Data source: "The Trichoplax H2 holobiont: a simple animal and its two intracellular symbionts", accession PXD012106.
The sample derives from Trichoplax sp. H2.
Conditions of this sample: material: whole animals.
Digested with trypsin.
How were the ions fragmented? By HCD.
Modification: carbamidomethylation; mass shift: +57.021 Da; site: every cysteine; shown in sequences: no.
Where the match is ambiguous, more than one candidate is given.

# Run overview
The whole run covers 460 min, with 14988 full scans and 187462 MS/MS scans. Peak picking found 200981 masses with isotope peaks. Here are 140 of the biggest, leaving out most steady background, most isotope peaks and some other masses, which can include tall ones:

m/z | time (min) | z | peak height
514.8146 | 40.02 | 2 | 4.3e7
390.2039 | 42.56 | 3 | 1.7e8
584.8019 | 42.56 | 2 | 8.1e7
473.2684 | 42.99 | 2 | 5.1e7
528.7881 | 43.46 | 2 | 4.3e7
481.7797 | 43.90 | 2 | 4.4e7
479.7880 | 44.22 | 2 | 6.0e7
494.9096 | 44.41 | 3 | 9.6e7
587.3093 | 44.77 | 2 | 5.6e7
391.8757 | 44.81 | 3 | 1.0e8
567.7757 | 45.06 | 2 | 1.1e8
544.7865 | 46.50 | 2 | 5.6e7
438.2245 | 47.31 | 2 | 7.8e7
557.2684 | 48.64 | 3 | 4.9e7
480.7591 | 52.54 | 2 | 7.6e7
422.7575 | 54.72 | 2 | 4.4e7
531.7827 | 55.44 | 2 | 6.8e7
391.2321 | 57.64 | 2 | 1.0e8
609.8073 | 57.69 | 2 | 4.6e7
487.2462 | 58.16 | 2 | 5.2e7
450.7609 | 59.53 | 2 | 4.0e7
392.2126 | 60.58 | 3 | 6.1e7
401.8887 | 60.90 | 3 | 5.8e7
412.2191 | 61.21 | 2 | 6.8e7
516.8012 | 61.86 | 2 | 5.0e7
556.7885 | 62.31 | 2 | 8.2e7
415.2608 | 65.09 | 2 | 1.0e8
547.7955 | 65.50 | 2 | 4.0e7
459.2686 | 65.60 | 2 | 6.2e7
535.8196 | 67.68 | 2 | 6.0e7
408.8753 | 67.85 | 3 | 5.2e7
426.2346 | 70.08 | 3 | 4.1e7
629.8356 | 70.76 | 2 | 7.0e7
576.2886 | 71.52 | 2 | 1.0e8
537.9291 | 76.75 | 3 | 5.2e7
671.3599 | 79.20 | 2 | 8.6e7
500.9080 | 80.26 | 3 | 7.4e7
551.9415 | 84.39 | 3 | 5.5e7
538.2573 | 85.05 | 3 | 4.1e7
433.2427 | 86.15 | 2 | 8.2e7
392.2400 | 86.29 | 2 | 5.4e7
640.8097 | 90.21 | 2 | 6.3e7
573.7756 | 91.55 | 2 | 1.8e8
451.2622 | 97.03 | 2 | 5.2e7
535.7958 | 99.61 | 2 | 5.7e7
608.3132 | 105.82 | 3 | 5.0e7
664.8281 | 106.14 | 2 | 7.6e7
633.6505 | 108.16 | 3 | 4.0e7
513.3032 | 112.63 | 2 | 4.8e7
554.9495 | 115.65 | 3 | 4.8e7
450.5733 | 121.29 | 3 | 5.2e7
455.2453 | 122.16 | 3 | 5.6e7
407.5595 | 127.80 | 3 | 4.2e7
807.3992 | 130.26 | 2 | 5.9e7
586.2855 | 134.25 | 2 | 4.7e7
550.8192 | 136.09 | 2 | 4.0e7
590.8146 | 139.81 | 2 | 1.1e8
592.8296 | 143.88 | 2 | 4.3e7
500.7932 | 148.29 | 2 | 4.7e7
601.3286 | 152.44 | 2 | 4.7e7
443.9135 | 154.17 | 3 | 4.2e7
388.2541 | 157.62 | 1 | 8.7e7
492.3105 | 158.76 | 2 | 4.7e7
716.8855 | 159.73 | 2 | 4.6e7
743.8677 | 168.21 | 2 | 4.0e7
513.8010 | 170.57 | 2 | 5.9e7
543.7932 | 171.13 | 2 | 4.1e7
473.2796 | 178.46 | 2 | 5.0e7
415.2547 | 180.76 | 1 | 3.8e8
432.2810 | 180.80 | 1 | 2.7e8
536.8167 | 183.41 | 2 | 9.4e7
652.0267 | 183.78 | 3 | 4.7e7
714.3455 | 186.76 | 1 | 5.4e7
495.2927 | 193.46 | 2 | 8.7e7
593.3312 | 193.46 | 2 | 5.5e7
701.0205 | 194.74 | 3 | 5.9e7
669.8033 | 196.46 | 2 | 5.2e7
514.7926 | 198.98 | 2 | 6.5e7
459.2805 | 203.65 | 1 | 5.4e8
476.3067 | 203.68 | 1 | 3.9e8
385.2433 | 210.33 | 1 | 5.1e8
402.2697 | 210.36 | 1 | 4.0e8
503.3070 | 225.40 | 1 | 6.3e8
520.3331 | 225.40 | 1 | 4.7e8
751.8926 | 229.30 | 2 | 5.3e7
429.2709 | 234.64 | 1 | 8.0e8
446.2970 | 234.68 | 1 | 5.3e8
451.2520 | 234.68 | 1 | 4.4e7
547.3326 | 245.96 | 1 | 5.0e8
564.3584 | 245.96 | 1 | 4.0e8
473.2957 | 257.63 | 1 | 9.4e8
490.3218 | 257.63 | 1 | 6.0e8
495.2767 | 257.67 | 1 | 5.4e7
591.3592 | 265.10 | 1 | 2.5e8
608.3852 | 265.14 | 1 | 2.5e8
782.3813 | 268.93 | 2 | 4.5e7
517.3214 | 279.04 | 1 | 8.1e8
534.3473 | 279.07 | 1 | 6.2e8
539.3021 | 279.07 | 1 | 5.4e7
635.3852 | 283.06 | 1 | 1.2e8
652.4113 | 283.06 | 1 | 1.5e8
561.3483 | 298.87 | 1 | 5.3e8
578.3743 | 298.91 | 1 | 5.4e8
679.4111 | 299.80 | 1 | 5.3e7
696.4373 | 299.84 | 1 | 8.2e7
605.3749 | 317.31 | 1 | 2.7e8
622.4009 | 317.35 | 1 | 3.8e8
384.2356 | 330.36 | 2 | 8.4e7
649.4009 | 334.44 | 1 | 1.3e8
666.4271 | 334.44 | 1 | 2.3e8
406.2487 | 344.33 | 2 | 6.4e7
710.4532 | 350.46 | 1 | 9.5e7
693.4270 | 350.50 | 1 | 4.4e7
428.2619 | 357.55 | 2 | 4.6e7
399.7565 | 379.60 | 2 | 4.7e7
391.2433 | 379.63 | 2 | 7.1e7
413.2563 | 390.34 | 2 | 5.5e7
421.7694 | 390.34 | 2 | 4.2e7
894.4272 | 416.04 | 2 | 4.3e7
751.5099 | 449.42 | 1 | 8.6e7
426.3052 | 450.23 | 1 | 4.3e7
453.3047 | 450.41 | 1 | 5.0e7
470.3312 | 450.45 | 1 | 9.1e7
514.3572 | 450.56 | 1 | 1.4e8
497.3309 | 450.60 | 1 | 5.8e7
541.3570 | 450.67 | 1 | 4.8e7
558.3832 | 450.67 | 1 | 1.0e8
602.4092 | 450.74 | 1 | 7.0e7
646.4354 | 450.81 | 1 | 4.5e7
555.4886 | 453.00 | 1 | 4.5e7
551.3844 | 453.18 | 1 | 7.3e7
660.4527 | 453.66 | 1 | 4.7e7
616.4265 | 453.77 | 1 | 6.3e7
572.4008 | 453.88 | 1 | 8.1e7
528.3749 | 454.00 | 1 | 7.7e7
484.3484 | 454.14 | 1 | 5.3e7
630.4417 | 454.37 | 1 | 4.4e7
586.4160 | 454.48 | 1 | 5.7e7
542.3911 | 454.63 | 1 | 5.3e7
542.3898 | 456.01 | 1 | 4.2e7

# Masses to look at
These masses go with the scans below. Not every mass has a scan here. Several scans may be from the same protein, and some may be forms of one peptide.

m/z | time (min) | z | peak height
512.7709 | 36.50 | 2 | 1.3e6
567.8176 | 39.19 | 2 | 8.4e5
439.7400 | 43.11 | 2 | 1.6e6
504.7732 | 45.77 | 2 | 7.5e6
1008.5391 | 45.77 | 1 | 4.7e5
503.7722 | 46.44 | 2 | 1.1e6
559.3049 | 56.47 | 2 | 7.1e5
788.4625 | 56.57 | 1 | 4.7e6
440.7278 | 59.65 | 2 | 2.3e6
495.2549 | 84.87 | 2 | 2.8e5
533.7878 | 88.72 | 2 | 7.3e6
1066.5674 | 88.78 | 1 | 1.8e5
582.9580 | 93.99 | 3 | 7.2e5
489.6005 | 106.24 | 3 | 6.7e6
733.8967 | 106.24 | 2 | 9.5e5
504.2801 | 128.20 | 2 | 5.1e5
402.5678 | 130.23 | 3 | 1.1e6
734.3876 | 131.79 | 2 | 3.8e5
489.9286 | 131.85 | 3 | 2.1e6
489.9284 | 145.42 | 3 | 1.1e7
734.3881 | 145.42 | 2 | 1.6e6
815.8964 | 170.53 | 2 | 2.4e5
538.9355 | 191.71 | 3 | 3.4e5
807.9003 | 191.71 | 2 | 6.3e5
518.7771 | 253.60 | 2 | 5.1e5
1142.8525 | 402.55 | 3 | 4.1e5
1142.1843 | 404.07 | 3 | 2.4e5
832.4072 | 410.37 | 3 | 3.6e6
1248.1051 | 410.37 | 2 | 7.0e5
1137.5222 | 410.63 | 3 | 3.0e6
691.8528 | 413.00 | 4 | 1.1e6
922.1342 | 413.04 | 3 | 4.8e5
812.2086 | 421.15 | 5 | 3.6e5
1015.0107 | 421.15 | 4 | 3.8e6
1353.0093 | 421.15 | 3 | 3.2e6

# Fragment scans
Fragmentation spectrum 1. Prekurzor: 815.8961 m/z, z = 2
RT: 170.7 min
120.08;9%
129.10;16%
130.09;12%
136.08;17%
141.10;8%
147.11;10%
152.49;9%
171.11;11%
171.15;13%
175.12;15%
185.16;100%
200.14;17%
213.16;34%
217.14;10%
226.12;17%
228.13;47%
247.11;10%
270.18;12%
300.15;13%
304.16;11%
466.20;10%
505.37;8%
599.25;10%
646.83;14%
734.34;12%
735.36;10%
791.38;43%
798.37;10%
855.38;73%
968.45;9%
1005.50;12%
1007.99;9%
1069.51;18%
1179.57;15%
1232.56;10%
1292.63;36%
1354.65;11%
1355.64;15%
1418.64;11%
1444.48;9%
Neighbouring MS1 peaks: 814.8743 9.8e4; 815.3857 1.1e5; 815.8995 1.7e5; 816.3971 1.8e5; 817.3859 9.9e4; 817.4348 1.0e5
What each peak is: 175.12 is y1, 599.25 is y5, 798.37 is y7, 855.38 is y8, 968.45 is y9, 1069.51 is y10, 1232.56 is y11, 1418.64 is y13, 213.16 is b2, 270.18 is b3, 791.38 is y8-CH4SO, 1005.50 is y10-CH4SO, 1354.65 is y13-CH4SO, 1292.63 is b13-NH3, 185.16 is a2, 171.11 is internal-IG, 300.15 is internal-IGE, 136.08 is Imm-Y, 1355.64 is y13-CH4SO isotope
Ranking:
#1 VIGEYTIGQAYGGM[+15.9949]R (prob. 99%)

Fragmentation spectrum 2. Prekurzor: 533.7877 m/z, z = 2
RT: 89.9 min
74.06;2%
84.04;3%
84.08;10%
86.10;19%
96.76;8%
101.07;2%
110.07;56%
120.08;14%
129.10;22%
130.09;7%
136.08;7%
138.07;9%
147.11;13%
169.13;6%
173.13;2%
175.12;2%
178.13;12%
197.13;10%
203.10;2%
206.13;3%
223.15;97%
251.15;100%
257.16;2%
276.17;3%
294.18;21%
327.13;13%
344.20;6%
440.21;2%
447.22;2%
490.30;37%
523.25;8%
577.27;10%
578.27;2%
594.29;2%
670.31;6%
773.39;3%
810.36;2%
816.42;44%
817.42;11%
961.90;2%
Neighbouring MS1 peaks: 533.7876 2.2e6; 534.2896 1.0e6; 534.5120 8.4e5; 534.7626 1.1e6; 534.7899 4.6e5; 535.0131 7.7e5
What each peak is: 147.11 is y1, 294.18 is y2, 490.30 is y4, 816.42 is y7, 251.15 is b2, 577.27 is b5, 773.39 is b7, 129.10 is y1-H2O, 130.09 is y1-NH3, 276.17 is y2-H2O, 223.15 is a2, 169.13 is internal-PV-CO, 197.13 is internal-PV, 327.13 is internal-PND, 344.20 is internal-PVF, 440.21 is internal-LPND, 523.25 is internal-PNDPV, 84.08 is Imm-K-NH3, 86.10 is Imm-L/I, 110.07 is Imm-H, 120.08 is Imm-F
Ranking:
#1 HLPNDPVFK (prob. 99%)

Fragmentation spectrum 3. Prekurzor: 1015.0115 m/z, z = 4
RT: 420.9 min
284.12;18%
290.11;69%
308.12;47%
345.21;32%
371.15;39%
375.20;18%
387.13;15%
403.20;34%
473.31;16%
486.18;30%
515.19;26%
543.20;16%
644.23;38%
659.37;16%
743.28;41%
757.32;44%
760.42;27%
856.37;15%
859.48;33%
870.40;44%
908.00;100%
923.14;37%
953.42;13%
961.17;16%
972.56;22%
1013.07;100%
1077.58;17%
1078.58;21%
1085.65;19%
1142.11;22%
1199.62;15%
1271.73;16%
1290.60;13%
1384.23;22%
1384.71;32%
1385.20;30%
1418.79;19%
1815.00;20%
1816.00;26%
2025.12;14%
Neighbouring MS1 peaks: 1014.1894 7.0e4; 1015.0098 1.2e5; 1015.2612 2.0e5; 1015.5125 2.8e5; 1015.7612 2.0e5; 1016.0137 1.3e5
What each peak is: 345.21 is y3, 473.31 is y4, 659.37 is y6, 760.42 is y7, 859.48 is y8, 972.56 is y9, 1085.65 is y10, 1271.73 is y11, 1418.79 is y12, 1815.00 is y16, 908.00 is y16^2+, 2025.12 is y18, 1013.07 is y18^2+, 1077.58 is y19^2+, 923.14 is y26^3+, 308.12 is b3, 1290.60 is b11, 290.11 is b3-H2O, 403.20 is b4-H2O, 284.12 is internal-PEG, 371.15 is internal-PSAD, 387.13 is internal-PEC, 486.18 is internal-PSADD, 515.19 is internal-PECQ, 543.20 is internal-PSADDG, 757.32 is internal-PECQEI, 1816.00 is y16 isotope
Ranking:
#1 GYSIPECQEILPSADDGAEPLPEGLFWLLVTGEKPTK (prob. 90%)

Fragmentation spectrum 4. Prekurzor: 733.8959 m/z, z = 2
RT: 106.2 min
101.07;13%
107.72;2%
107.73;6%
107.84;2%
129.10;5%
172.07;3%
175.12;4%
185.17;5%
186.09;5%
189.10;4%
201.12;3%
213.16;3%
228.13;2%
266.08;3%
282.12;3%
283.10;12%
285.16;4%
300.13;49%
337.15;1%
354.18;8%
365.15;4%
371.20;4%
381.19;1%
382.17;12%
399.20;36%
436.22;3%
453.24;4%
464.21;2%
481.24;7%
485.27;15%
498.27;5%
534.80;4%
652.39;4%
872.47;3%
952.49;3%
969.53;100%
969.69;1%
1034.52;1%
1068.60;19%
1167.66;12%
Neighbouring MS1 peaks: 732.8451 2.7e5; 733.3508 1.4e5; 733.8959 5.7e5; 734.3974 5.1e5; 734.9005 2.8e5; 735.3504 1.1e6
What each peak is: 175.12 is y1, 652.39 is y6, 872.47 is y8, 969.53 is y9, 485.27 is y9^2+, 1068.60 is y10, 534.80 is y10^2+, 1167.66 is y11, 172.07 is b2, 300.13 is b3, 399.20 is b4, 498.27 is b5, 952.49 is y9-NH3, 282.12 is b3-H2O, 283.10 is b3-NH3, 381.19 is b4-H2O, 382.17 is b4-NH3, 481.24 is b5-NH3, 371.20 is a4, 185.17 is internal-VL-CO, 186.09 is internal-GQ, 213.16 is internal-VL, 228.13 is internal-QV, 285.16 is internal-GQV, 101.07 is Imm-Q
Ranking:
#1 NGQVVPGYGHAVLR (prob. 99%)

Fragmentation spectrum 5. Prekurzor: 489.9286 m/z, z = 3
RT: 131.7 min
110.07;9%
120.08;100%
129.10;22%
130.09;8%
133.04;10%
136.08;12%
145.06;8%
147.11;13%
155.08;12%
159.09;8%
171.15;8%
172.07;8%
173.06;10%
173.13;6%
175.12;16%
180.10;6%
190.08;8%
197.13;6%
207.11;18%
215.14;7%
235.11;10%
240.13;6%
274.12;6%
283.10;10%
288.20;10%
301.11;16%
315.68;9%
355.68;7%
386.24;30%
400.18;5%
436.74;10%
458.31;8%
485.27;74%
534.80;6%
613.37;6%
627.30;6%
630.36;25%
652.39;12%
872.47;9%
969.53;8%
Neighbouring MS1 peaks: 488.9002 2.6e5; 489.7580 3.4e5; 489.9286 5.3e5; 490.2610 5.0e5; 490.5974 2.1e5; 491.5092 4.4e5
Against scan 4, the neutral mass is about 0.99 Da heavier. The peaks in common include scan 4's y1, y6, y8, y9, y9^2+ and y10^2+. Shifted by that mass: that scan's b2 to 173.06, b3 to 301.11, b4 to 400.18.
What each peak is: 175.12 is y1, 288.20 is y2, 458.31 is y4, 652.39 is y6, 872.47 is y8, 436.74 is y8^2+, 969.53 is y9, 485.27 is y9^2+, 534.80 is y10^2+, 173.06 is b2, 301.11 is b3, 400.18 is b4, 283.10 is b3-H2O, 145.06 is a2, 110.07 is Imm-H, 136.08 is Imm-Y
Ranking:
#1 N[+0.9840]GQVVPGYGHAVLR (prob. 98%)

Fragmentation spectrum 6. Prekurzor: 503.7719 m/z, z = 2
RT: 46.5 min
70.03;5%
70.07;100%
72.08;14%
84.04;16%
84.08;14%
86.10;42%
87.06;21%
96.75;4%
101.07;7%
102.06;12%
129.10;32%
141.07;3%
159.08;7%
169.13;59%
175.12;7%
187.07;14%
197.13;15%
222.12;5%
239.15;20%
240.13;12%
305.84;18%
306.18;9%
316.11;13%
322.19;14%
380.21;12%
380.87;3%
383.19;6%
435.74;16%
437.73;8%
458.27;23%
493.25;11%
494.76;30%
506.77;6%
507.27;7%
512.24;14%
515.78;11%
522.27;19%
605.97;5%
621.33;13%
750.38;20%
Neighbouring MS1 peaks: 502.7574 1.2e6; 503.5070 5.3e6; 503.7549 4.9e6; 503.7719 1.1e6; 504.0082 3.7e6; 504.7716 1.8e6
What each peak is: 175.12 is y1, 322.19 is y2, 522.27 is y4, 621.33 is y5, 750.38 is y6, 239.15 is b2-H2O, 240.13 is b2-NH3, 101.07 is a1, 494.76 is prec-H2O^2+, 72.08 is Imm-V, 84.04 is Imm-E-H2O, 84.08 is Imm-K-NH3, 102.06 is Imm-E
Ranking:
#1 QKEVAEFR (prob. 99%)

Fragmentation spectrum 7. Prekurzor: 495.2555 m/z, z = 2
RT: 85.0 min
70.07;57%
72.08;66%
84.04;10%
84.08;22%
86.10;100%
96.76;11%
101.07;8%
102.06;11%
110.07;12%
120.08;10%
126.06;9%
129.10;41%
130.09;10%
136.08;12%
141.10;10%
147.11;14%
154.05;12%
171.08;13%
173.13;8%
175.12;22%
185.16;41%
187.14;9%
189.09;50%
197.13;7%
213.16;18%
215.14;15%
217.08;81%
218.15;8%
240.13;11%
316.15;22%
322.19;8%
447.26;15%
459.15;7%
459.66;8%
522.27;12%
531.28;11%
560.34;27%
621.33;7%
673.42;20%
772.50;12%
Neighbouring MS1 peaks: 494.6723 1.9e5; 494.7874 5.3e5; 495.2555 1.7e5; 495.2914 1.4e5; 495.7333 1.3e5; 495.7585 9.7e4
Against scan 6, the neutral mass is about 17.03 Da lighter. Recurring here: scan 6's y1, y2, y4 and y5.
What each peak is: 175.12 is y1, 322.19 is y2, 522.27 is y4, 621.33 is y5, 240.13 is b2, 84.04 is a1, 72.08 is Imm-V, 84.08 is Imm-K-NH3, 101.07 is Imm-Q, 102.06 is Imm-E, 120.08 is Imm-F
Ranking:
#1 [-17.0265]-QKEVAEFR (prob. 99%)
Probably mixed in: SEVLLTQAK/2 at m/z 494.79, with 147.11 is y1, 217.08 is b2, 218.15 is y2, 316.15 is b3, 447.26 is y4, 560.34 is y5, 673.42 is y6, 772.50 is y7

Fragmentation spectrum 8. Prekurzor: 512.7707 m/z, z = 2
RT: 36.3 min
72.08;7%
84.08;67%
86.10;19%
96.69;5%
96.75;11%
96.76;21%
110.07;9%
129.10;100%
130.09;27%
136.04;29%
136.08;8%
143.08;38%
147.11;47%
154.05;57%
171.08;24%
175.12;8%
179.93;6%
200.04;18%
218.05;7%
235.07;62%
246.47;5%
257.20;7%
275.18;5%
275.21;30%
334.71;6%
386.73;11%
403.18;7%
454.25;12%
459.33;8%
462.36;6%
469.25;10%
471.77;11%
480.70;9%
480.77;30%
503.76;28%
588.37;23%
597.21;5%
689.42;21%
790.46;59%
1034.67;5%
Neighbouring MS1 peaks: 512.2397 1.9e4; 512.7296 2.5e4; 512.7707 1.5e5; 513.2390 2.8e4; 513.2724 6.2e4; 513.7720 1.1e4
What each peak is: 147.11 is y1, 275.21 is y2, 459.33 is y4, 588.37 is y5, 689.42 is y6, 790.46 is y7, 469.25 is y8^2+, 235.07 is b2, 129.10 is y1-H2O, 130.09 is y1-NH3, 257.20 is y2-H2O, 386.73 is y7-H2O^2+, 171.08 is b2-CH4SO, 480.77 is prec-CH4SO^2+, 503.76 is prec-H2O^2+, 84.08 is Imm-K-NH3, 86.10 is Imm-L/I
Ranking:
#1 SM[+15.9949]TTEALKK (prob. 99%)

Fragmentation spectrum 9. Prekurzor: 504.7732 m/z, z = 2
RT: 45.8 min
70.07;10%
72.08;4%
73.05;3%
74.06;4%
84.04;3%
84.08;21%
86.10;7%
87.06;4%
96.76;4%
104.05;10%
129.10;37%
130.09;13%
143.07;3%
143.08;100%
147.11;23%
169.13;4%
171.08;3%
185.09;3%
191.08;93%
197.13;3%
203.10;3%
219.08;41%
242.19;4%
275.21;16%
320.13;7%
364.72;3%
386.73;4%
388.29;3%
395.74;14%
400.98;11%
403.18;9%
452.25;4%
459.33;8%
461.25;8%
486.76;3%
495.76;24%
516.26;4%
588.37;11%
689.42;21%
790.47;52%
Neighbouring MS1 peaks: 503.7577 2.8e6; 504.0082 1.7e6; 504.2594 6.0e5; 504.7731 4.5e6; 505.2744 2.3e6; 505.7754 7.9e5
Compared with scan 8, the neutral mass is about 16.00 Da lighter. The peaks in common include scan 8's y1, y2, y4, y5, y6 and y7. Shifted by that mass, divided by the ion's charge: scan 8's b2 to 219.08, y8^2+ to 461.25.
What each peak is: 147.11 is y1, 275.21 is y2, 388.29 is y3, 459.33 is y4, 588.37 is y5, 689.42 is y6, 790.47 is y7, 395.74 is y7^2+, 461.25 is y8^2+, 219.08 is b2, 320.13 is b3, 129.10 is y1-H2O, 130.09 is y1-NH3, 386.73 is y7-H2O^2+, 452.25 is y8-H2O^2+, 191.08 is a2, 495.76 is prec-H2O^2+, 185.09 is internal-TT-H2O, 203.10 is internal-TT, 242.19 is internal-LK, 403.18 is internal-TTEA, 74.06 is Imm-T, 84.04 is Imm-E-H2O, 84.08 is Imm-K-NH3, 86.10 is Imm-L/I, 104.05 is Imm-M
Ranking:
#1 SMTTEALKK (prob. 99%)

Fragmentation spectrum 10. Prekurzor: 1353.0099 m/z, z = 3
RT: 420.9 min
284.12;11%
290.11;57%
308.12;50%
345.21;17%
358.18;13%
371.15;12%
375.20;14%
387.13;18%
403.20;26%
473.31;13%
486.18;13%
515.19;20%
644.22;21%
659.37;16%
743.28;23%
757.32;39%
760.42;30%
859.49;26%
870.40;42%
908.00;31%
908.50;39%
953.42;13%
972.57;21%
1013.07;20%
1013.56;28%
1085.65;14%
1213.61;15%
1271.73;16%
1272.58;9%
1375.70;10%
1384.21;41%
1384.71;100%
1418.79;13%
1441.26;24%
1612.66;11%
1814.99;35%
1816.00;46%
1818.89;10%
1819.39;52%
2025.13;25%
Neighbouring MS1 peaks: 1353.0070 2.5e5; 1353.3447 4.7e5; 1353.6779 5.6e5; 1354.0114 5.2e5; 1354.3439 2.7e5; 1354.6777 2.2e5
Same neutral mass as scan 3, in a different charge state and at about the same time. Shared peaks include that scan's y9, y10, y11, y12, y16, y16^2+, y18 and y18^2+.
What each peak is: 345.21 is y3, 473.31 is y4, 659.37 is y6, 760.42 is y7, 859.49 is y8, 972.57 is y9, 1085.65 is y10, 1271.73 is y11, 1418.79 is y12, 1814.99 is y16, 908.00 is y16^2+, 2025.13 is y18, 1013.07 is y18^2+, 1384.21 is y26^2+, 1818.89 is y33^2+, 308.12 is b3, 1375.70 is y26-NH3^2+, 290.11 is b3-H2O, 403.20 is b4-H2O, 1272.58 is b11-H2O, 284.12 is internal-PEG, 371.15 is internal-PSAD, 387.13 is internal-PEC, 486.18 is internal-PSADD, 515.19 is internal-PECQ, 757.32 is internal-PECQEI, 908.50 is y16^2+ isotope, 1384.71 is y26^2+ isotope, 1816.00 is y16 isotope
Ranking:
#1 GYSIPECQEILPSADDGAEPLPEGLFWLLVTGEKPTK (prob. 90%)

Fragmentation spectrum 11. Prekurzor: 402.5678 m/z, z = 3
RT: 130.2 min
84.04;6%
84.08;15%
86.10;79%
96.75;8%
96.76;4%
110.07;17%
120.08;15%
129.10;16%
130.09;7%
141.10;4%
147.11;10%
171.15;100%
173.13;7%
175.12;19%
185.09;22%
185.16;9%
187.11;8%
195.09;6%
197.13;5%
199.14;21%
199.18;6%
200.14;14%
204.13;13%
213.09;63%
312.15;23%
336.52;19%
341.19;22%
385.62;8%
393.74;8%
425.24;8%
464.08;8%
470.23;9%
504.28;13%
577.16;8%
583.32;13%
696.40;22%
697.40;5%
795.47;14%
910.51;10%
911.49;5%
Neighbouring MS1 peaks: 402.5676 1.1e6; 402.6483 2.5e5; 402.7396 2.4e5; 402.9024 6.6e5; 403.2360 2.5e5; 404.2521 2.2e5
What each peak is: 147.11 is y1, 204.13 is y2, 341.19 is y3, 470.23 is y4, 583.32 is y5, 696.40 is y6, 795.47 is y7, 910.51 is y8, 504.28 is y9^2+, 336.52 is y9^3+, 199.14 is b2, 129.10 is y1-H2O, 130.09 is y1-NH3, 187.11 is y2-NH3, 171.15 is a2, 185.09 is internal-PD-CO, 195.09 is internal-HG, 197.13 is internal-VP, 213.09 is internal-PD, 312.15 is internal-VPD, 425.24 is internal-PDVL, 84.04 is Imm-E-H2O, 84.08 is Imm-K-NH3, 86.10 is Imm-L/I, 110.07 is Imm-H
Ranking:
#1 VVPDVLLEHGK (prob. 99%)

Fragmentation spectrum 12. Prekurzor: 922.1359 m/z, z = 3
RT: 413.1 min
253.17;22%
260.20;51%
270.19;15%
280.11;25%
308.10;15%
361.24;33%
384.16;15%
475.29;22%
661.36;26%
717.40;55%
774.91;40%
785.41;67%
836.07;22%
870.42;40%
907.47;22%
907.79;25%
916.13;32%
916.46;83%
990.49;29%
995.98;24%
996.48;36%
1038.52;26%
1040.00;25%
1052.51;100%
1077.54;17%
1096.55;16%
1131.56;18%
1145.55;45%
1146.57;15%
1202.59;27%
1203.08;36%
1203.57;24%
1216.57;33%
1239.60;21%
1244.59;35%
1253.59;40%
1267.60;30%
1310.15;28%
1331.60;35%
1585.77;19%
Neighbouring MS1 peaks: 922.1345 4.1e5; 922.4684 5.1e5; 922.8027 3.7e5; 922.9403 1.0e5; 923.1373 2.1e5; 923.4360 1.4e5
What each peak is: 260.20 is y2, 361.24 is y3, 475.29 is y4, 661.36 is y5, 717.40 is y11^2+, 774.91 is y12^2+, 990.49 is y16^2+, 270.19 is b2, 785.41 is b7, 1216.57 is b11, 1331.60 is b12, 995.98 is b17^2+, 1052.51 is b18^2+, 1145.55 is b19^2+, 253.17 is b2-NH3, 1244.59 is b21-NH3^2+, 916.13 is prec-H2O^3+, 916.46 is prec-NH3^3+, 996.48 is b17^2+ isotope
Ranking:
#1 LRETLGDNTTDDQLRDFIWNTLK (prob. 90%)

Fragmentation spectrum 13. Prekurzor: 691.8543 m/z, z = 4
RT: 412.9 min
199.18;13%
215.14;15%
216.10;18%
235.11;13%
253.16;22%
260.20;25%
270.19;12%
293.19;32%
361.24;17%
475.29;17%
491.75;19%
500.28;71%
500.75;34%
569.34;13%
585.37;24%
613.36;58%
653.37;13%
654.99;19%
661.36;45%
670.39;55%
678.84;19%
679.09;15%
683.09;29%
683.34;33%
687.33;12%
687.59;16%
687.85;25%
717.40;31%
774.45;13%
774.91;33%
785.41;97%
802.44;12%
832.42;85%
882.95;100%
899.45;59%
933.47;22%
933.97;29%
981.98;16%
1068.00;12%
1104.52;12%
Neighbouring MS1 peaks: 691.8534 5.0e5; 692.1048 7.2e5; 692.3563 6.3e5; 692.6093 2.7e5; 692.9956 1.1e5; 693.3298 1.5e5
Same neutral mass as scan 12, at another charge and at about the same time. Shared peaks include scan 12's b2, b7, y2, y3, y4, y5, y11^2+ and y12^2+.
What each peak is: 260.20 is y2, 361.24 is y3, 475.29 is y4, 661.36 is y5, 774.45 is y6, 653.37 is y10^2+, 717.40 is y11^2+, 774.91 is y12^2+, 832.42 is y13^2+, 882.95 is y14^2+, 933.47 is y15^2+, 270.19 is b2, 500.28 is b4, 613.36 is b5, 670.39 is b6, 785.41 is b7, 899.45 is b8, 500.75 is b9^2+, 981.98 is y16-NH3^2+, 1068.00 is y18-NH3^2+, 253.16 is b2-NH3, 491.75 is b9-H2O^2+, 585.37 is a5, 687.59 is prec-NH3^4+, 215.14 is internal-TL, 216.10 is internal-NT, 933.97 is y15^2+ isotope
Ranking:
#1 LRETLGDNTTDDQLRDFIWNTLK (prob. 99%)

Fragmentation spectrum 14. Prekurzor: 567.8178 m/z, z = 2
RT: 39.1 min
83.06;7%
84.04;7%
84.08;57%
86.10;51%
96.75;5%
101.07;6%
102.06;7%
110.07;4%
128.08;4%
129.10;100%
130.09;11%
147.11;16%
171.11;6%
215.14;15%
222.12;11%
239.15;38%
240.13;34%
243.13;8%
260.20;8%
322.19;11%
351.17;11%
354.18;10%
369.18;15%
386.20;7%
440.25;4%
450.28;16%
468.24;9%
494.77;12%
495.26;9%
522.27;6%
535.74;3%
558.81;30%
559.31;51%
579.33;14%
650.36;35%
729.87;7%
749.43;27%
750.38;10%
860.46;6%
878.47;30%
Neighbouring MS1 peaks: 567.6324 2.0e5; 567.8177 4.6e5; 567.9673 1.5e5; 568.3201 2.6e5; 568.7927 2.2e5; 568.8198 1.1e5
Against scan 6, the neutral mass is about 128.09 Da heavier. Moved by the same mass: that scan's y2 to 450.28 (y3 here), y4 to 650.36 (y5 here), y5 to 749.43 (y6 here), y6 to 878.47 (y7 here).
What each peak is: 147.11 is y1, 450.28 is y3, 579.33 is y4, 650.36 is y5, 749.43 is y6, 878.47 is y7, 386.20 is b3, 494.77 is b8^2+, 129.10 is y1-H2O, 130.09 is y1-NH3, 860.46 is y7-H2O, 239.15 is b2-H2O, 240.13 is b2-NH3, 369.18 is b3-NH3, 468.24 is b4-NH3, 101.07 is a1, 558.81 is prec-H2O^2+, 559.31 is prec-NH3^2+, 171.11 is internal-VA, 84.04 is Imm-E-H2O, 84.08 is Imm-K-NH3, 102.06 is Imm-E
Ranking:
#1 QKEVAEFRK (prob. 99%)

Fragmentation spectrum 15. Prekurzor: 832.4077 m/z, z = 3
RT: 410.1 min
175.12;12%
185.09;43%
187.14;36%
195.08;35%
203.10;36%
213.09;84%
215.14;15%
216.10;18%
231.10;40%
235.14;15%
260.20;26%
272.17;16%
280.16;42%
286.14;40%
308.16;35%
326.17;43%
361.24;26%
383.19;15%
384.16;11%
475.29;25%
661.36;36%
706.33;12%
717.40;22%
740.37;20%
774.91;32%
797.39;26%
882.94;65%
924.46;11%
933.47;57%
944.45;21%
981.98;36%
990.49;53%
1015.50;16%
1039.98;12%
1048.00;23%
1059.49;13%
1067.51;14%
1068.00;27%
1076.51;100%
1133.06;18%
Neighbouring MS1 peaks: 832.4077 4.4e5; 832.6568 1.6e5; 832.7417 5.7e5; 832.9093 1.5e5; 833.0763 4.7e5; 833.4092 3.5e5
Against scan 12, the neutral mass is about 269.18 Da lighter. The peaks in common include scan 12's y2, y3, y4, y5, y11^2+, y12^2+ and y16^2+.
What each peak is: 260.20 is y2, 361.24 is y3, 475.29 is y4, 661.36 is y5, 717.40 is y11^2+, 774.91 is y12^2+, 882.94 is y14^2+, 933.47 is y15^2+, 990.49 is y16^2+, 1048.00 is y17^2+, 1076.51 is y18^2+, 1133.06 is y19^2+, 231.10 is b2, 924.46 is y15-H2O^2+, 981.98 is y16-NH3^2+, 1067.51 is y18-H2O^2+, 1068.00 is y18-NH3^2+, 213.09 is b2-H2O, 326.17 is b3-H2O, 383.19 is b4-H2O, 203.10 is a2, 187.14 is internal-TL-CO, 215.14 is internal-TL, 216.10 is internal-NT, 286.14 is internal-LGD
Ranking:
#1 ETLGDNTTDDQLRDFIWNTLK (prob. 99%)

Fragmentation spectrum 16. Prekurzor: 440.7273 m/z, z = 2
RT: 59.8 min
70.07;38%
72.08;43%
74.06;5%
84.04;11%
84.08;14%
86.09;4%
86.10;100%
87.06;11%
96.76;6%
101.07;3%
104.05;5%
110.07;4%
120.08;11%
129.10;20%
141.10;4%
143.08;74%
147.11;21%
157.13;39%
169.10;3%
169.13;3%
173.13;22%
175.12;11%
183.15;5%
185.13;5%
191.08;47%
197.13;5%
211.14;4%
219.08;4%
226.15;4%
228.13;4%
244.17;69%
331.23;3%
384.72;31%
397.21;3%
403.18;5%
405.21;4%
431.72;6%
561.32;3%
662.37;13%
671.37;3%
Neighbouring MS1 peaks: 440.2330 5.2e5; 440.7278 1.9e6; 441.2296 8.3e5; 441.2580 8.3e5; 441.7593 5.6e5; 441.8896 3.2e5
Against scan 9, the neutral mass is about 128.09 Da lighter. Shared peaks include scan 9's b2 and y1. Shifted by that mass, divided by the ion's charge: that scan's y4 to 331.23 (y3 here), y6 to 561.32 (y5 here), y7 to 662.37 (y6 here), y8^2+ to 397.21 (y7^2+ here).
What each peak is: 147.11 is y1, 331.23 is y3, 561.32 is y5, 662.37 is y6, 397.21 is y7^2+, 219.08 is b2, 129.10 is y1-H2O, 191.08 is a2, 431.72 is prec-H2O^2+, 403.18 is internal-TTEA, 74.06 is Imm-T, 84.04 is Imm-E-H2O, 84.08 is Imm-K-NH3, 86.10 is Imm-L/I, 104.05 is Imm-M
Ranking:
#1 SMTTEALK (prob. 70%)

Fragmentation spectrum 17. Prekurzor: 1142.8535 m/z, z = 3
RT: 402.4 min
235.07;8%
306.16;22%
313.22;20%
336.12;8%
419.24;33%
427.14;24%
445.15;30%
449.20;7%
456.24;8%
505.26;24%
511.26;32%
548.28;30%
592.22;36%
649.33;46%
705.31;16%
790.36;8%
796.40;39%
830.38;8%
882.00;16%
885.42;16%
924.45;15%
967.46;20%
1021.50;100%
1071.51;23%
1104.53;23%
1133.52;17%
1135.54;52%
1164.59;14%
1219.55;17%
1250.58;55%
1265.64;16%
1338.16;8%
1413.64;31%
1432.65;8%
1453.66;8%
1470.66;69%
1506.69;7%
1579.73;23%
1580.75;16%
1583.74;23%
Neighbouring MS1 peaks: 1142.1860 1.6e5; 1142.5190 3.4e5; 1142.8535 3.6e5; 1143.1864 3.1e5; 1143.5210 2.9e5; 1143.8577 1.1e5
What each peak is: 306.16 is y2, 419.24 is y3, 548.28 is y4, 649.33 is y5, 796.40 is y6, 924.45 is y7, 1021.50 is y8, 511.26 is y8^2+, 1135.54 is y9, 1250.58 is y10, 1413.64 is y11, 1470.66 is y12, 1583.74 is y13, 456.24 is b5, 885.42 is b9, 1071.51 is b10, 1506.69 is b14, 235.07 is internal-SM[+15.9949], 336.12 is internal-GYD, 449.20 is internal-LGYD
Ranking:
#1 VGAIDADKDWSSNFTSM[+15.9949]LGYDNPQFTELMR with an M+2 precursor (prob. 95%)

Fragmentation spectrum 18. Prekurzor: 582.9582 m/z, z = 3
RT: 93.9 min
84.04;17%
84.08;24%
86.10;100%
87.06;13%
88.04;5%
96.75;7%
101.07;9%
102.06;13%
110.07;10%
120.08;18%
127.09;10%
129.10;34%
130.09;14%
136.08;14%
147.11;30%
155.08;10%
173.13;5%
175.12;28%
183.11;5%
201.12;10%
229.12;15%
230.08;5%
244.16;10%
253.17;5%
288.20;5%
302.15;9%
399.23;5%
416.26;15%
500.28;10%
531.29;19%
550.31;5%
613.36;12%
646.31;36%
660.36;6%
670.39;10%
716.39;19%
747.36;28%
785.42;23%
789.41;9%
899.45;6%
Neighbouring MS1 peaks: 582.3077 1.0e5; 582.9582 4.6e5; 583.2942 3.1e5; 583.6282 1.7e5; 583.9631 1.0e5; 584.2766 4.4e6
Relative to scan 13, the neutral mass is about 1017.54 Da lighter. Shared peaks include scan 13's b4, b5, b6, b7 and b8.
What each peak is: 175.12 is y1, 288.20 is y2, 416.26 is y3, 531.29 is y4, 646.31 is y5, 747.36 is y6, 399.23 is b3, 500.28 is b4, 613.36 is b5, 670.39 is b6, 785.42 is b7, 899.45 is b8, 253.17 is b2-NH3, 127.09 is b2-NH3^2+, 230.08 is internal-DN, 84.04 is Imm-E-H2O, 86.10 is Imm-L/I, 87.06 is Imm-N, 88.04 is Imm-D, 101.07 is Imm-Q, 102.06 is Imm-E
Ranking:
#1 LRETLGDNTTDDQLR (prob. 99%)

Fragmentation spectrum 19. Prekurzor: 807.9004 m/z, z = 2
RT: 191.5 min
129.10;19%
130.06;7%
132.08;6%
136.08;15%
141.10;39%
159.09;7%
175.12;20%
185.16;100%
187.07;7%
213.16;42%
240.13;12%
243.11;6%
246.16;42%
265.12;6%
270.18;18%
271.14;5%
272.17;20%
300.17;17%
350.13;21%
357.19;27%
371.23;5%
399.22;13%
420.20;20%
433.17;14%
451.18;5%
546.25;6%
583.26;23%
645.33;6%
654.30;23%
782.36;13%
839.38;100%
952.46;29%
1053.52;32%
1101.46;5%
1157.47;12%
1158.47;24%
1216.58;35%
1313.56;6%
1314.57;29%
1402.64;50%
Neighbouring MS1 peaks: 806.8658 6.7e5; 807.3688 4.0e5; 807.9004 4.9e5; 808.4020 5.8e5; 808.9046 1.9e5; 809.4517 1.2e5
Against scan 1, the neutral mass is about 15.99 Da lighter. Recurring here: scan 1's b2, b3 and y1. Shifted by that mass: that scan's y5 to 583.26, y7 to 782.36, y8 to 839.38, y9 to 952.46, y10 to 1053.52.
What each peak is: 175.12 is y1, 420.20 is y4, 583.26 is y5, 654.30 is y6, 782.36 is y7, 839.38 is y8, 952.46 is y9, 1053.52 is y10, 1216.58 is y11, 1402.64 is y13, 213.16 is b2, 270.18 is b3, 399.22 is b4, 645.33 is b6-H2O, 185.16 is a2, 371.23 is a4, 187.07 is internal-GE, 265.12 is internal-YT, 451.18 is internal-GEYT, 136.08 is Imm-Y
Ranking:
#1 VIGEYTIGQAYGGMR (prob. 99%)

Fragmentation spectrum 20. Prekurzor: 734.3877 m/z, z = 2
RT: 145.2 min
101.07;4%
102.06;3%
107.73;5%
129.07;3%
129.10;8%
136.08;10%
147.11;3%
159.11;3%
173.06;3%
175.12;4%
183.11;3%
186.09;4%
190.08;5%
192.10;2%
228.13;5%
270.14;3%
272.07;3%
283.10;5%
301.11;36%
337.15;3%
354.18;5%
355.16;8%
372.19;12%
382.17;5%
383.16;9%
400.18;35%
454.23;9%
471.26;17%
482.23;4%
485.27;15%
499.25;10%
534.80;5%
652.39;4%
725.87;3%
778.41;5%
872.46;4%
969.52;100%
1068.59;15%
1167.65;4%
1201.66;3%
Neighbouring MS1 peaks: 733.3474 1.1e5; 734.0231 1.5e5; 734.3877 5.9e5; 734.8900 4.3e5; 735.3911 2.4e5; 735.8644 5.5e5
The same neutral mass as scan 5, at another charge, but 14 min later. The peaks in common include scan 5's b2, b3, b4, y1, y6, y9, y9^2+ and y10^2+.
What each peak is: 175.12 is y1, 652.39 is y6, 969.52 is y9, 485.27 is y9^2+, 1068.59 is y10, 534.80 is y10^2+, 173.06 is b2, 301.11 is b3, 400.18 is b4, 499.25 is b5, 283.10 is b3-H2O, 382.17 is b4-H2O, 383.16 is b4-NH3, 482.23 is b5-NH3, 372.19 is a4, 471.26 is a5, 725.87 is prec-NH3^2+, 186.09 is internal-GQ, 228.13 is internal-QV, 101.07 is Imm-Q, 136.08 is Imm-Y
Ranking:
#1 N[+0.9840]GQVVPGYGHAVLR (prob. 95%)

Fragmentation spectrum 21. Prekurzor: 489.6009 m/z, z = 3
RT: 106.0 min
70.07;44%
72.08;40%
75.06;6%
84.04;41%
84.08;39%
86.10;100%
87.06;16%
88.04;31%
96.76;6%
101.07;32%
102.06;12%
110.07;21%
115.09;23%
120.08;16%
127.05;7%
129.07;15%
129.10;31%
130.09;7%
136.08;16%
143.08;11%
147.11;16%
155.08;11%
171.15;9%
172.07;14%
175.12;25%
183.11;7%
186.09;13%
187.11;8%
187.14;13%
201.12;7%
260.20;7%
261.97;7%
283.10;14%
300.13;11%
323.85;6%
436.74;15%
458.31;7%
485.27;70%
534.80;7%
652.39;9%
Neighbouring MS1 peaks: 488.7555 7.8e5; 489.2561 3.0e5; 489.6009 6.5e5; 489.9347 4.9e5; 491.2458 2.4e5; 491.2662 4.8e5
The same neutral mass as scan 4, at another charge and at about the same time. Recurring here: scan 4's b2, b3, y1, y6, y9^2+ and y10^2+.
What each peak is: 175.12 is y1, 458.31 is y4, 652.39 is y6, 436.74 is y8^2+, 485.27 is y9^2+, 534.80 is y10^2+, 172.07 is b2, 300.13 is b3, 283.10 is b3-NH3, 87.06 is a1, 155.08 is internal-PG, 186.09 is internal-GQ, 70.07 is Imm-P, 72.08 is Imm-V, 84.04 is Imm-Q-NH3, 86.10 is Imm-L/I, 101.07 is Imm-Q, 110.07 is Imm-H, 136.08 is Imm-Y
Ranking:
#1 NGQVVPGYGHAVLR (prob. 99%)

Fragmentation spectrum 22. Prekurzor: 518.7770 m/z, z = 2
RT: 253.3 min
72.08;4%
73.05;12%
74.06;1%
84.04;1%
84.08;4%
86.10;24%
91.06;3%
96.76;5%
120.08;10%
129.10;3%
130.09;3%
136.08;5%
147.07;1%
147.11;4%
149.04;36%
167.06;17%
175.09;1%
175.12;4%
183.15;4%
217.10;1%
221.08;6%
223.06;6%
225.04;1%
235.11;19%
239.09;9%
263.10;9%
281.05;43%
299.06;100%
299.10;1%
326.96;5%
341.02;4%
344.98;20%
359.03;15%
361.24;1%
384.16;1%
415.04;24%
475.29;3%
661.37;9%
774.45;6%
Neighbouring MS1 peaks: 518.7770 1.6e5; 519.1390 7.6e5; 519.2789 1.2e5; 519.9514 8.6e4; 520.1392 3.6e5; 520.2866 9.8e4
Compared with scan 15, this peptide measures about 1458.66 Da lighter. The peaks in common include that scan's y3, y4 and y5.
What each peak is: 147.11 is y1, 361.24 is y3, 475.29 is y4, 661.37 is y5, 774.45 is y6, 263.10 is b2, 129.10 is y1-H2O, 130.09 is y1-NH3, 235.11 is a2, 74.06 is Imm-T, 84.08 is Imm-K-NH3, 86.10 is Imm-L/I, 120.08 is Imm-F
Ranking:
#1 DFIWNTLK (prob. 99%)

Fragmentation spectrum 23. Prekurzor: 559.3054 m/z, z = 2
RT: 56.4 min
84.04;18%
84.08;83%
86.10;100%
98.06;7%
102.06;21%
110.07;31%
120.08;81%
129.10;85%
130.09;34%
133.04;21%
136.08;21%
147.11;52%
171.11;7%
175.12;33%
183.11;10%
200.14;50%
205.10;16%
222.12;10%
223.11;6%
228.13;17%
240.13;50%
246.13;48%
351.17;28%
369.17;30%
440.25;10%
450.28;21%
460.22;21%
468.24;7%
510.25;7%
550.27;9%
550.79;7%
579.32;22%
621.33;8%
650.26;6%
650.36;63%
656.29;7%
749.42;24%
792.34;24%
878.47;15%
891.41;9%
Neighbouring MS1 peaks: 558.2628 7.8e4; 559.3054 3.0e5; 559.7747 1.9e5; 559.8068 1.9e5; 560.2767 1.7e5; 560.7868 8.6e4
Relative to scan 14, the neutral mass is about 17.02 Da lighter. The peaks in common include scan 14's y1, y3, y4, y5, y6 and y7. Moved by the same mass: scan 14's b3 to 369.17.
What each peak is: 147.11 is y1, 450.28 is y3, 579.32 is y4, 650.36 is y5, 749.42 is y6, 878.47 is y7, 240.13 is b2, 369.17 is b3, 468.24 is b4, 129.10 is y1-H2O, 130.09 is y1-NH3, 222.12 is b2-H2O, 223.11 is b2-NH3, 351.17 is b3-H2O, 84.04 is a1, 440.25 is a4, 550.79 is prec-NH3^2+, 171.11 is internal-VA, 84.08 is Imm-K-NH3, 102.06 is Imm-E, 120.08 is Imm-F
Ranking:
#1 [-17.0265]-QKEVAEFRK (prob. 99%)

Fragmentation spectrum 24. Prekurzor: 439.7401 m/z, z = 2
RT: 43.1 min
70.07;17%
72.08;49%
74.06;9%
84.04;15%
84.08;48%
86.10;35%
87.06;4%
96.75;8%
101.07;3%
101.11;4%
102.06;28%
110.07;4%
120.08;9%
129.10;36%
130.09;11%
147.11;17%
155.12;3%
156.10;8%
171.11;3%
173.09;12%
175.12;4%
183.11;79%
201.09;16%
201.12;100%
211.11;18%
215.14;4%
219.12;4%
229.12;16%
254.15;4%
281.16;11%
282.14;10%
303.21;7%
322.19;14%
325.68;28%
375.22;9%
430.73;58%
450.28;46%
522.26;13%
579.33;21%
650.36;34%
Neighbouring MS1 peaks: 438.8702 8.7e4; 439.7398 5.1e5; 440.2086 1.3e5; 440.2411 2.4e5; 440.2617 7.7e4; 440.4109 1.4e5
Relative to scan 14, this peptide measures about 256.16 Da lighter. The peaks in common include scan 14's y1, y3, y4 and y5.
What each peak is: 147.11 is y1, 303.21 is y2, 450.28 is y3, 579.33 is y4, 650.36 is y5, 325.68 is y5^2+, 375.22 is y6^2+, 229.12 is b2, 129.10 is y1-H2O, 130.09 is y1-NH3, 281.16 is y4-H2O^2+, 211.11 is b2-H2O, 282.14 is b3-H2O, 102.06 is a1, 201.12 is a2, 430.73 is prec-H2O^2+, 171.11 is internal-VA, 173.09 is internal-AE-CO, 201.09 is internal-AE, 72.08 is Imm-V, 84.04 is Imm-E-H2O, 84.08 is Imm-K-NH3, 101.11 is Imm-K, 120.08 is Imm-F
Ranking:
#1 EVAEFRK (prob. 99%)

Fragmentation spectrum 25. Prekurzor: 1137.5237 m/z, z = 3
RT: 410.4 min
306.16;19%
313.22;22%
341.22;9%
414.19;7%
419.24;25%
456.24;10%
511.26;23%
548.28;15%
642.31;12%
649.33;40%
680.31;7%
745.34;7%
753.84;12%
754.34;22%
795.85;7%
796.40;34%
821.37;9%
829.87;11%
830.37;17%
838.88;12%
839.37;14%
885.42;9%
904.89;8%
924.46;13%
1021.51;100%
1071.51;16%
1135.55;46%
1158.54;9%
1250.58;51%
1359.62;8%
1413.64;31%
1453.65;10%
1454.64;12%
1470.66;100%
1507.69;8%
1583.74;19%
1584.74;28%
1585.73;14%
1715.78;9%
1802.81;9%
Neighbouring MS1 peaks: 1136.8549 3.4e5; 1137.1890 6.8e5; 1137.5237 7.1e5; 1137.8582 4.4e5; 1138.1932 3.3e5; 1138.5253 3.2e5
What each peak is: 306.16 is y2, 419.24 is y3, 548.28 is y4, 649.33 is y5, 796.40 is y6, 924.46 is y7, 1021.51 is y8, 511.26 is y8^2+, 1135.55 is y9, 1250.58 is y10, 1413.64 is y11, 1470.66 is y12, 1583.74 is y13, 341.22 is b4, 456.24 is b5, 642.31 is b7, 885.42 is b9, 1071.51 is b10, 1158.54 is b11, 1359.62 is b13, 680.31 is b13^2+, 753.84 is b14^2+, 795.85 is b15-NH3^2+, 838.88 is b16-H2O^2+, 839.37 is b16-NH3^2+, 904.89 is b17-NH3^2+, 313.22 is a4, 754.34 is b14^2+ isotope, 1584.74 is y13 isotope
Ranking:
#1 VGAIDADKDWSSNFTSMLGYDNPQFTELMR with an M+2 precursor (prob. 99%)

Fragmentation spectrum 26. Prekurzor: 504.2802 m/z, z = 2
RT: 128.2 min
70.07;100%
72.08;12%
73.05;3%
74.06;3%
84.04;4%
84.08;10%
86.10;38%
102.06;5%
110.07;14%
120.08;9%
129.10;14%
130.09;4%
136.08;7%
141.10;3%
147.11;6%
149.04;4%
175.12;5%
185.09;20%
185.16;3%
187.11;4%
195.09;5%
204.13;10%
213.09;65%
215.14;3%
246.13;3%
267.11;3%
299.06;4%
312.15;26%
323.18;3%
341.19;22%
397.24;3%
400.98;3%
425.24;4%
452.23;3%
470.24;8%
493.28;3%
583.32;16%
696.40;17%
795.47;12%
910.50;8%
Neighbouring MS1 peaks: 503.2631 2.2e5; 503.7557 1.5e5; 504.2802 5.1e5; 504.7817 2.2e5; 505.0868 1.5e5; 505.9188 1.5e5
Against scan 11, this peptide measures about 198.14 Da lighter. Shared peaks include scan 11's y1, y2, y3, y4, y5, y6, y7 and y8.
What each peak is: 147.11 is y1, 204.13 is y2, 341.19 is y3, 470.24 is y4, 583.32 is y5, 696.40 is y6, 795.47 is y7, 910.50 is y8, 213.09 is b2, 312.15 is b3, 425.24 is b4, 129.10 is y1-H2O, 130.09 is y1-NH3, 187.11 is y2-NH3, 323.18 is y3-H2O, 452.23 is y4-H2O, 185.09 is a2, 397.24 is a4, 195.09 is internal-HG, 267.11 is internal-EH, 493.28 is internal-LLEH, 70.07 is Imm-P, 72.08 is Imm-V, 84.04 is Imm-E-H2O, 84.08 is Imm-K-NH3, 86.10 is Imm-L/I, 102.06 is Imm-E, 110.07 is Imm-H
Ranking:
#1 PDVLLEHGK (prob. 99%)

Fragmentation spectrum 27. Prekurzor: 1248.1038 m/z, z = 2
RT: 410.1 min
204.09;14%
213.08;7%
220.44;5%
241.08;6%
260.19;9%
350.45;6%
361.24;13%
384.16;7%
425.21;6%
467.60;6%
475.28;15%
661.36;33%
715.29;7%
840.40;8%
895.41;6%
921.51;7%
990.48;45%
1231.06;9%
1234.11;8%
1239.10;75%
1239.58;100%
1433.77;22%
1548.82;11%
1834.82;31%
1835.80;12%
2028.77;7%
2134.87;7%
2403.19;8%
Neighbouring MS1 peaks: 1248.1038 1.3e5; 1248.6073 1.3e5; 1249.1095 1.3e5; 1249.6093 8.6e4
The same neutral mass as scan 15, in a different charge state and at about the same time. Recurring here: that scan's y2, y3, y4, y5 and y16^2+.
What each peak is: 260.19 is y2, 361.24 is y3, 475.28 is y4, 661.36 is y5, 921.51 is y7, 1433.77 is y11, 1548.82 is y12, 990.48 is y16^2+, 1834.82 is b16, 213.08 is b2-H2O, 1239.10 is prec-H2O^2+, 1239.58 is prec-NH3^2+
Ranking:
#1 ETLGDNTTDDQLRDFIWNTLK (prob. 90%)

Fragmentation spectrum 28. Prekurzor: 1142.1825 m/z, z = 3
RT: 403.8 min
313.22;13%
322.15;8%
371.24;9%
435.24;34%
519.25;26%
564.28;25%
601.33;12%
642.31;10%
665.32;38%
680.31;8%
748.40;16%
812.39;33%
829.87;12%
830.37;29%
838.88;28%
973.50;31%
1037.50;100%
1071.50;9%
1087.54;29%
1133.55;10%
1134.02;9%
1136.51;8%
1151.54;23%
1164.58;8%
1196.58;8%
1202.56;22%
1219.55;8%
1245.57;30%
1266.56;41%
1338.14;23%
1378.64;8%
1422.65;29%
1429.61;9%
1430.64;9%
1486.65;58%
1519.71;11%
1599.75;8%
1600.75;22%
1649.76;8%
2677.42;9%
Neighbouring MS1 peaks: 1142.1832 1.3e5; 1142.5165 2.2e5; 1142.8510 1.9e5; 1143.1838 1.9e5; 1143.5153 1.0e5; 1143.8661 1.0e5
What each peak is: 322.15 is y2, 435.24 is y3, 564.28 is y4, 665.32 is y5, 812.39 is y6, 1037.50 is y8, 519.25 is y8^2+, 1151.54 is y9, 1266.56 is y10, 1429.61 is y11, 1486.65 is y12, 1599.75 is y13, 1134.02 is y19^2+, 642.31 is b7, 1071.50 is b10, 1245.57 is b12, 680.31 is b13^2+, 371.24 is y3-CH4SO, 601.33 is y5-CH4SO, 748.40 is y6-CH4SO, 973.50 is y8-CH4SO, 1087.54 is y9-CH4SO, 1133.55 is y9-H2O, 1422.65 is y12-CH4SO, 838.88 is b16-H2O^2+, 1136.51 is prec-NH3^3+
Ranking:
#1 VGAIDADKDWSSNFTSMLGYDNPQFTELM[+15.9949]R (prob. 99%)

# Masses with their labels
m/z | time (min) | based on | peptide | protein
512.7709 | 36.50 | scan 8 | SM[+15.9949]TTEALKK | Citrate synthase (B3RR13)
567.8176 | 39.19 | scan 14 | QKEVAEFRK | Citrate synthase (B3RR13)
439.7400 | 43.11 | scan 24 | EVAEFRK | Citrate synthase (B3RR13)
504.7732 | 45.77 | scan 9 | SMTTEALKK | Citrate synthase (B3RR13)
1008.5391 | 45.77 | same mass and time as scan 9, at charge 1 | SMTTEALKK | Citrate synthase (B3RR13)
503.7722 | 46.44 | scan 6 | QKEVAEFR | Citrate synthase (B3RR13)
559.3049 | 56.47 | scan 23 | [-17.0265]-QKEVAEFRK | Citrate synthase (B3RR13)
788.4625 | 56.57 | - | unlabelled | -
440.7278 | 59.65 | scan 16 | SMTTEALK (uncertain) | Citrate synthase (B3RR13), if the peptide is right
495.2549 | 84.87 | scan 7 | [-17.0265]-QKEVAEFR | Citrate synthase (B3RR13)
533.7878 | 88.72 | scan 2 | HLPNDPVFK | Citrate synthase (B3RR13)
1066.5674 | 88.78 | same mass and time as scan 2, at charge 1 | HLPNDPVFK | Citrate synthase (B3RR13)
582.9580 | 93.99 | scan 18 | LRETLGDNTTDDQLR | Citrate synthase (B3RR13)
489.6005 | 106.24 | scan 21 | NGQVVPGYGHAVLR | Citrate synthase (B3RR13)
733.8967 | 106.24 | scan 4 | NGQVVPGYGHAVLR | Citrate synthase (B3RR13)
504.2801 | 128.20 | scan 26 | PDVLLEHGK | Citrate synthase (B3RR13)
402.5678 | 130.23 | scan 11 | VVPDVLLEHGK | Citrate synthase (B3RR13)
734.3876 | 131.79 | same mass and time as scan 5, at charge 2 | N[+0.9840]GQVVPGYGHAVLR | Citrate synthase (B3RR13)
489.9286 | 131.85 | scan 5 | N[+0.9840]GQVVPGYGHAVLR | Citrate synthase (B3RR13)
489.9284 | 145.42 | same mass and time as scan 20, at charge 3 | N[+0.9840]GQVVPGYGHAVLR | Citrate synthase (B3RR13)
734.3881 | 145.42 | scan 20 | N[+0.9840]GQVVPGYGHAVLR | Citrate synthase (B3RR13)
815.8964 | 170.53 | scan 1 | VIGEYTIGQAYGGM[+15.9949]R | Citrate synthase (B3RR13)
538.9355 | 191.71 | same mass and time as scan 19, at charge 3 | VIGEYTIGQAYGGMR | Citrate synthase (B3RR13)
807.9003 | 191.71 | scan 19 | VIGEYTIGQAYGGMR | Citrate synthase (B3RR13)
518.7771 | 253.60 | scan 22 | DFIWNTLK | Citrate synthase (B3RR13)
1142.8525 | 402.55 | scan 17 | VGAIDADKDWSSNFTSM[+15.9949]LGYDNPQFTELMR with an M+2 precursor | Citrate synthase (B3RR13)
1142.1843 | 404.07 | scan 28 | VGAIDADKDWSSNFTSMLGYDNPQFTELM[+15.9949]R | Citrate synthase (B3RR13)
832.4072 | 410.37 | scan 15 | ETLGDNTTDDQLRDFIWNTLK | Citrate synthase (B3RR13)
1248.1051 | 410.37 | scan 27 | ETLGDNTTDDQLRDFIWNTLK | Citrate synthase (B3RR13)
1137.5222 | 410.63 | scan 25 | VGAIDADKDWSSNFTSMLGYDNPQFTELMR with an M+2 precursor | Citrate synthase (B3RR13)
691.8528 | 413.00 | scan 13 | LRETLGDNTTDDQLRDFIWNTLK | Citrate synthase (B3RR13)
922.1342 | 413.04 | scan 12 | LRETLGDNTTDDQLRDFIWNTLK | Citrate synthase (B3RR13)
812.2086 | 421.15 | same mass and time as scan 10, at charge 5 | GYSIPECQEILPSADDGAEPLPEGLFWLLVTGEKPTK | Citrate synthase (B3RR13)
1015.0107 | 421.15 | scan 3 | GYSIPECQEILPSADDGAEPLPEGLFWLLVTGEKPTK | Citrate synthase (B3RR13)
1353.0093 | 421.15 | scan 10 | GYSIPECQEILPSADDGAEPLPEGLFWLLVTGEKPTK | Citrate synthase (B3RR13)

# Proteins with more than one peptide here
- Scans 1, 2, 3, 4, 5, 6, 7, 8, 9, 10, 11, 12, 13, 14, 15, 17, 18, 19, 20, 21, 22, 23, 24, 25, 26, 27 and 28: 15 peptides of Citrate synthase (TRIADDRAFT_54073, B3RR13, Trichoplax adhaerens). These scans cover residues 63-71, 77-91, 113-149, 244-273, 332-368, 384-392, 400-410 and 468-476 of its 481 residues. Scan 16 may belong here too.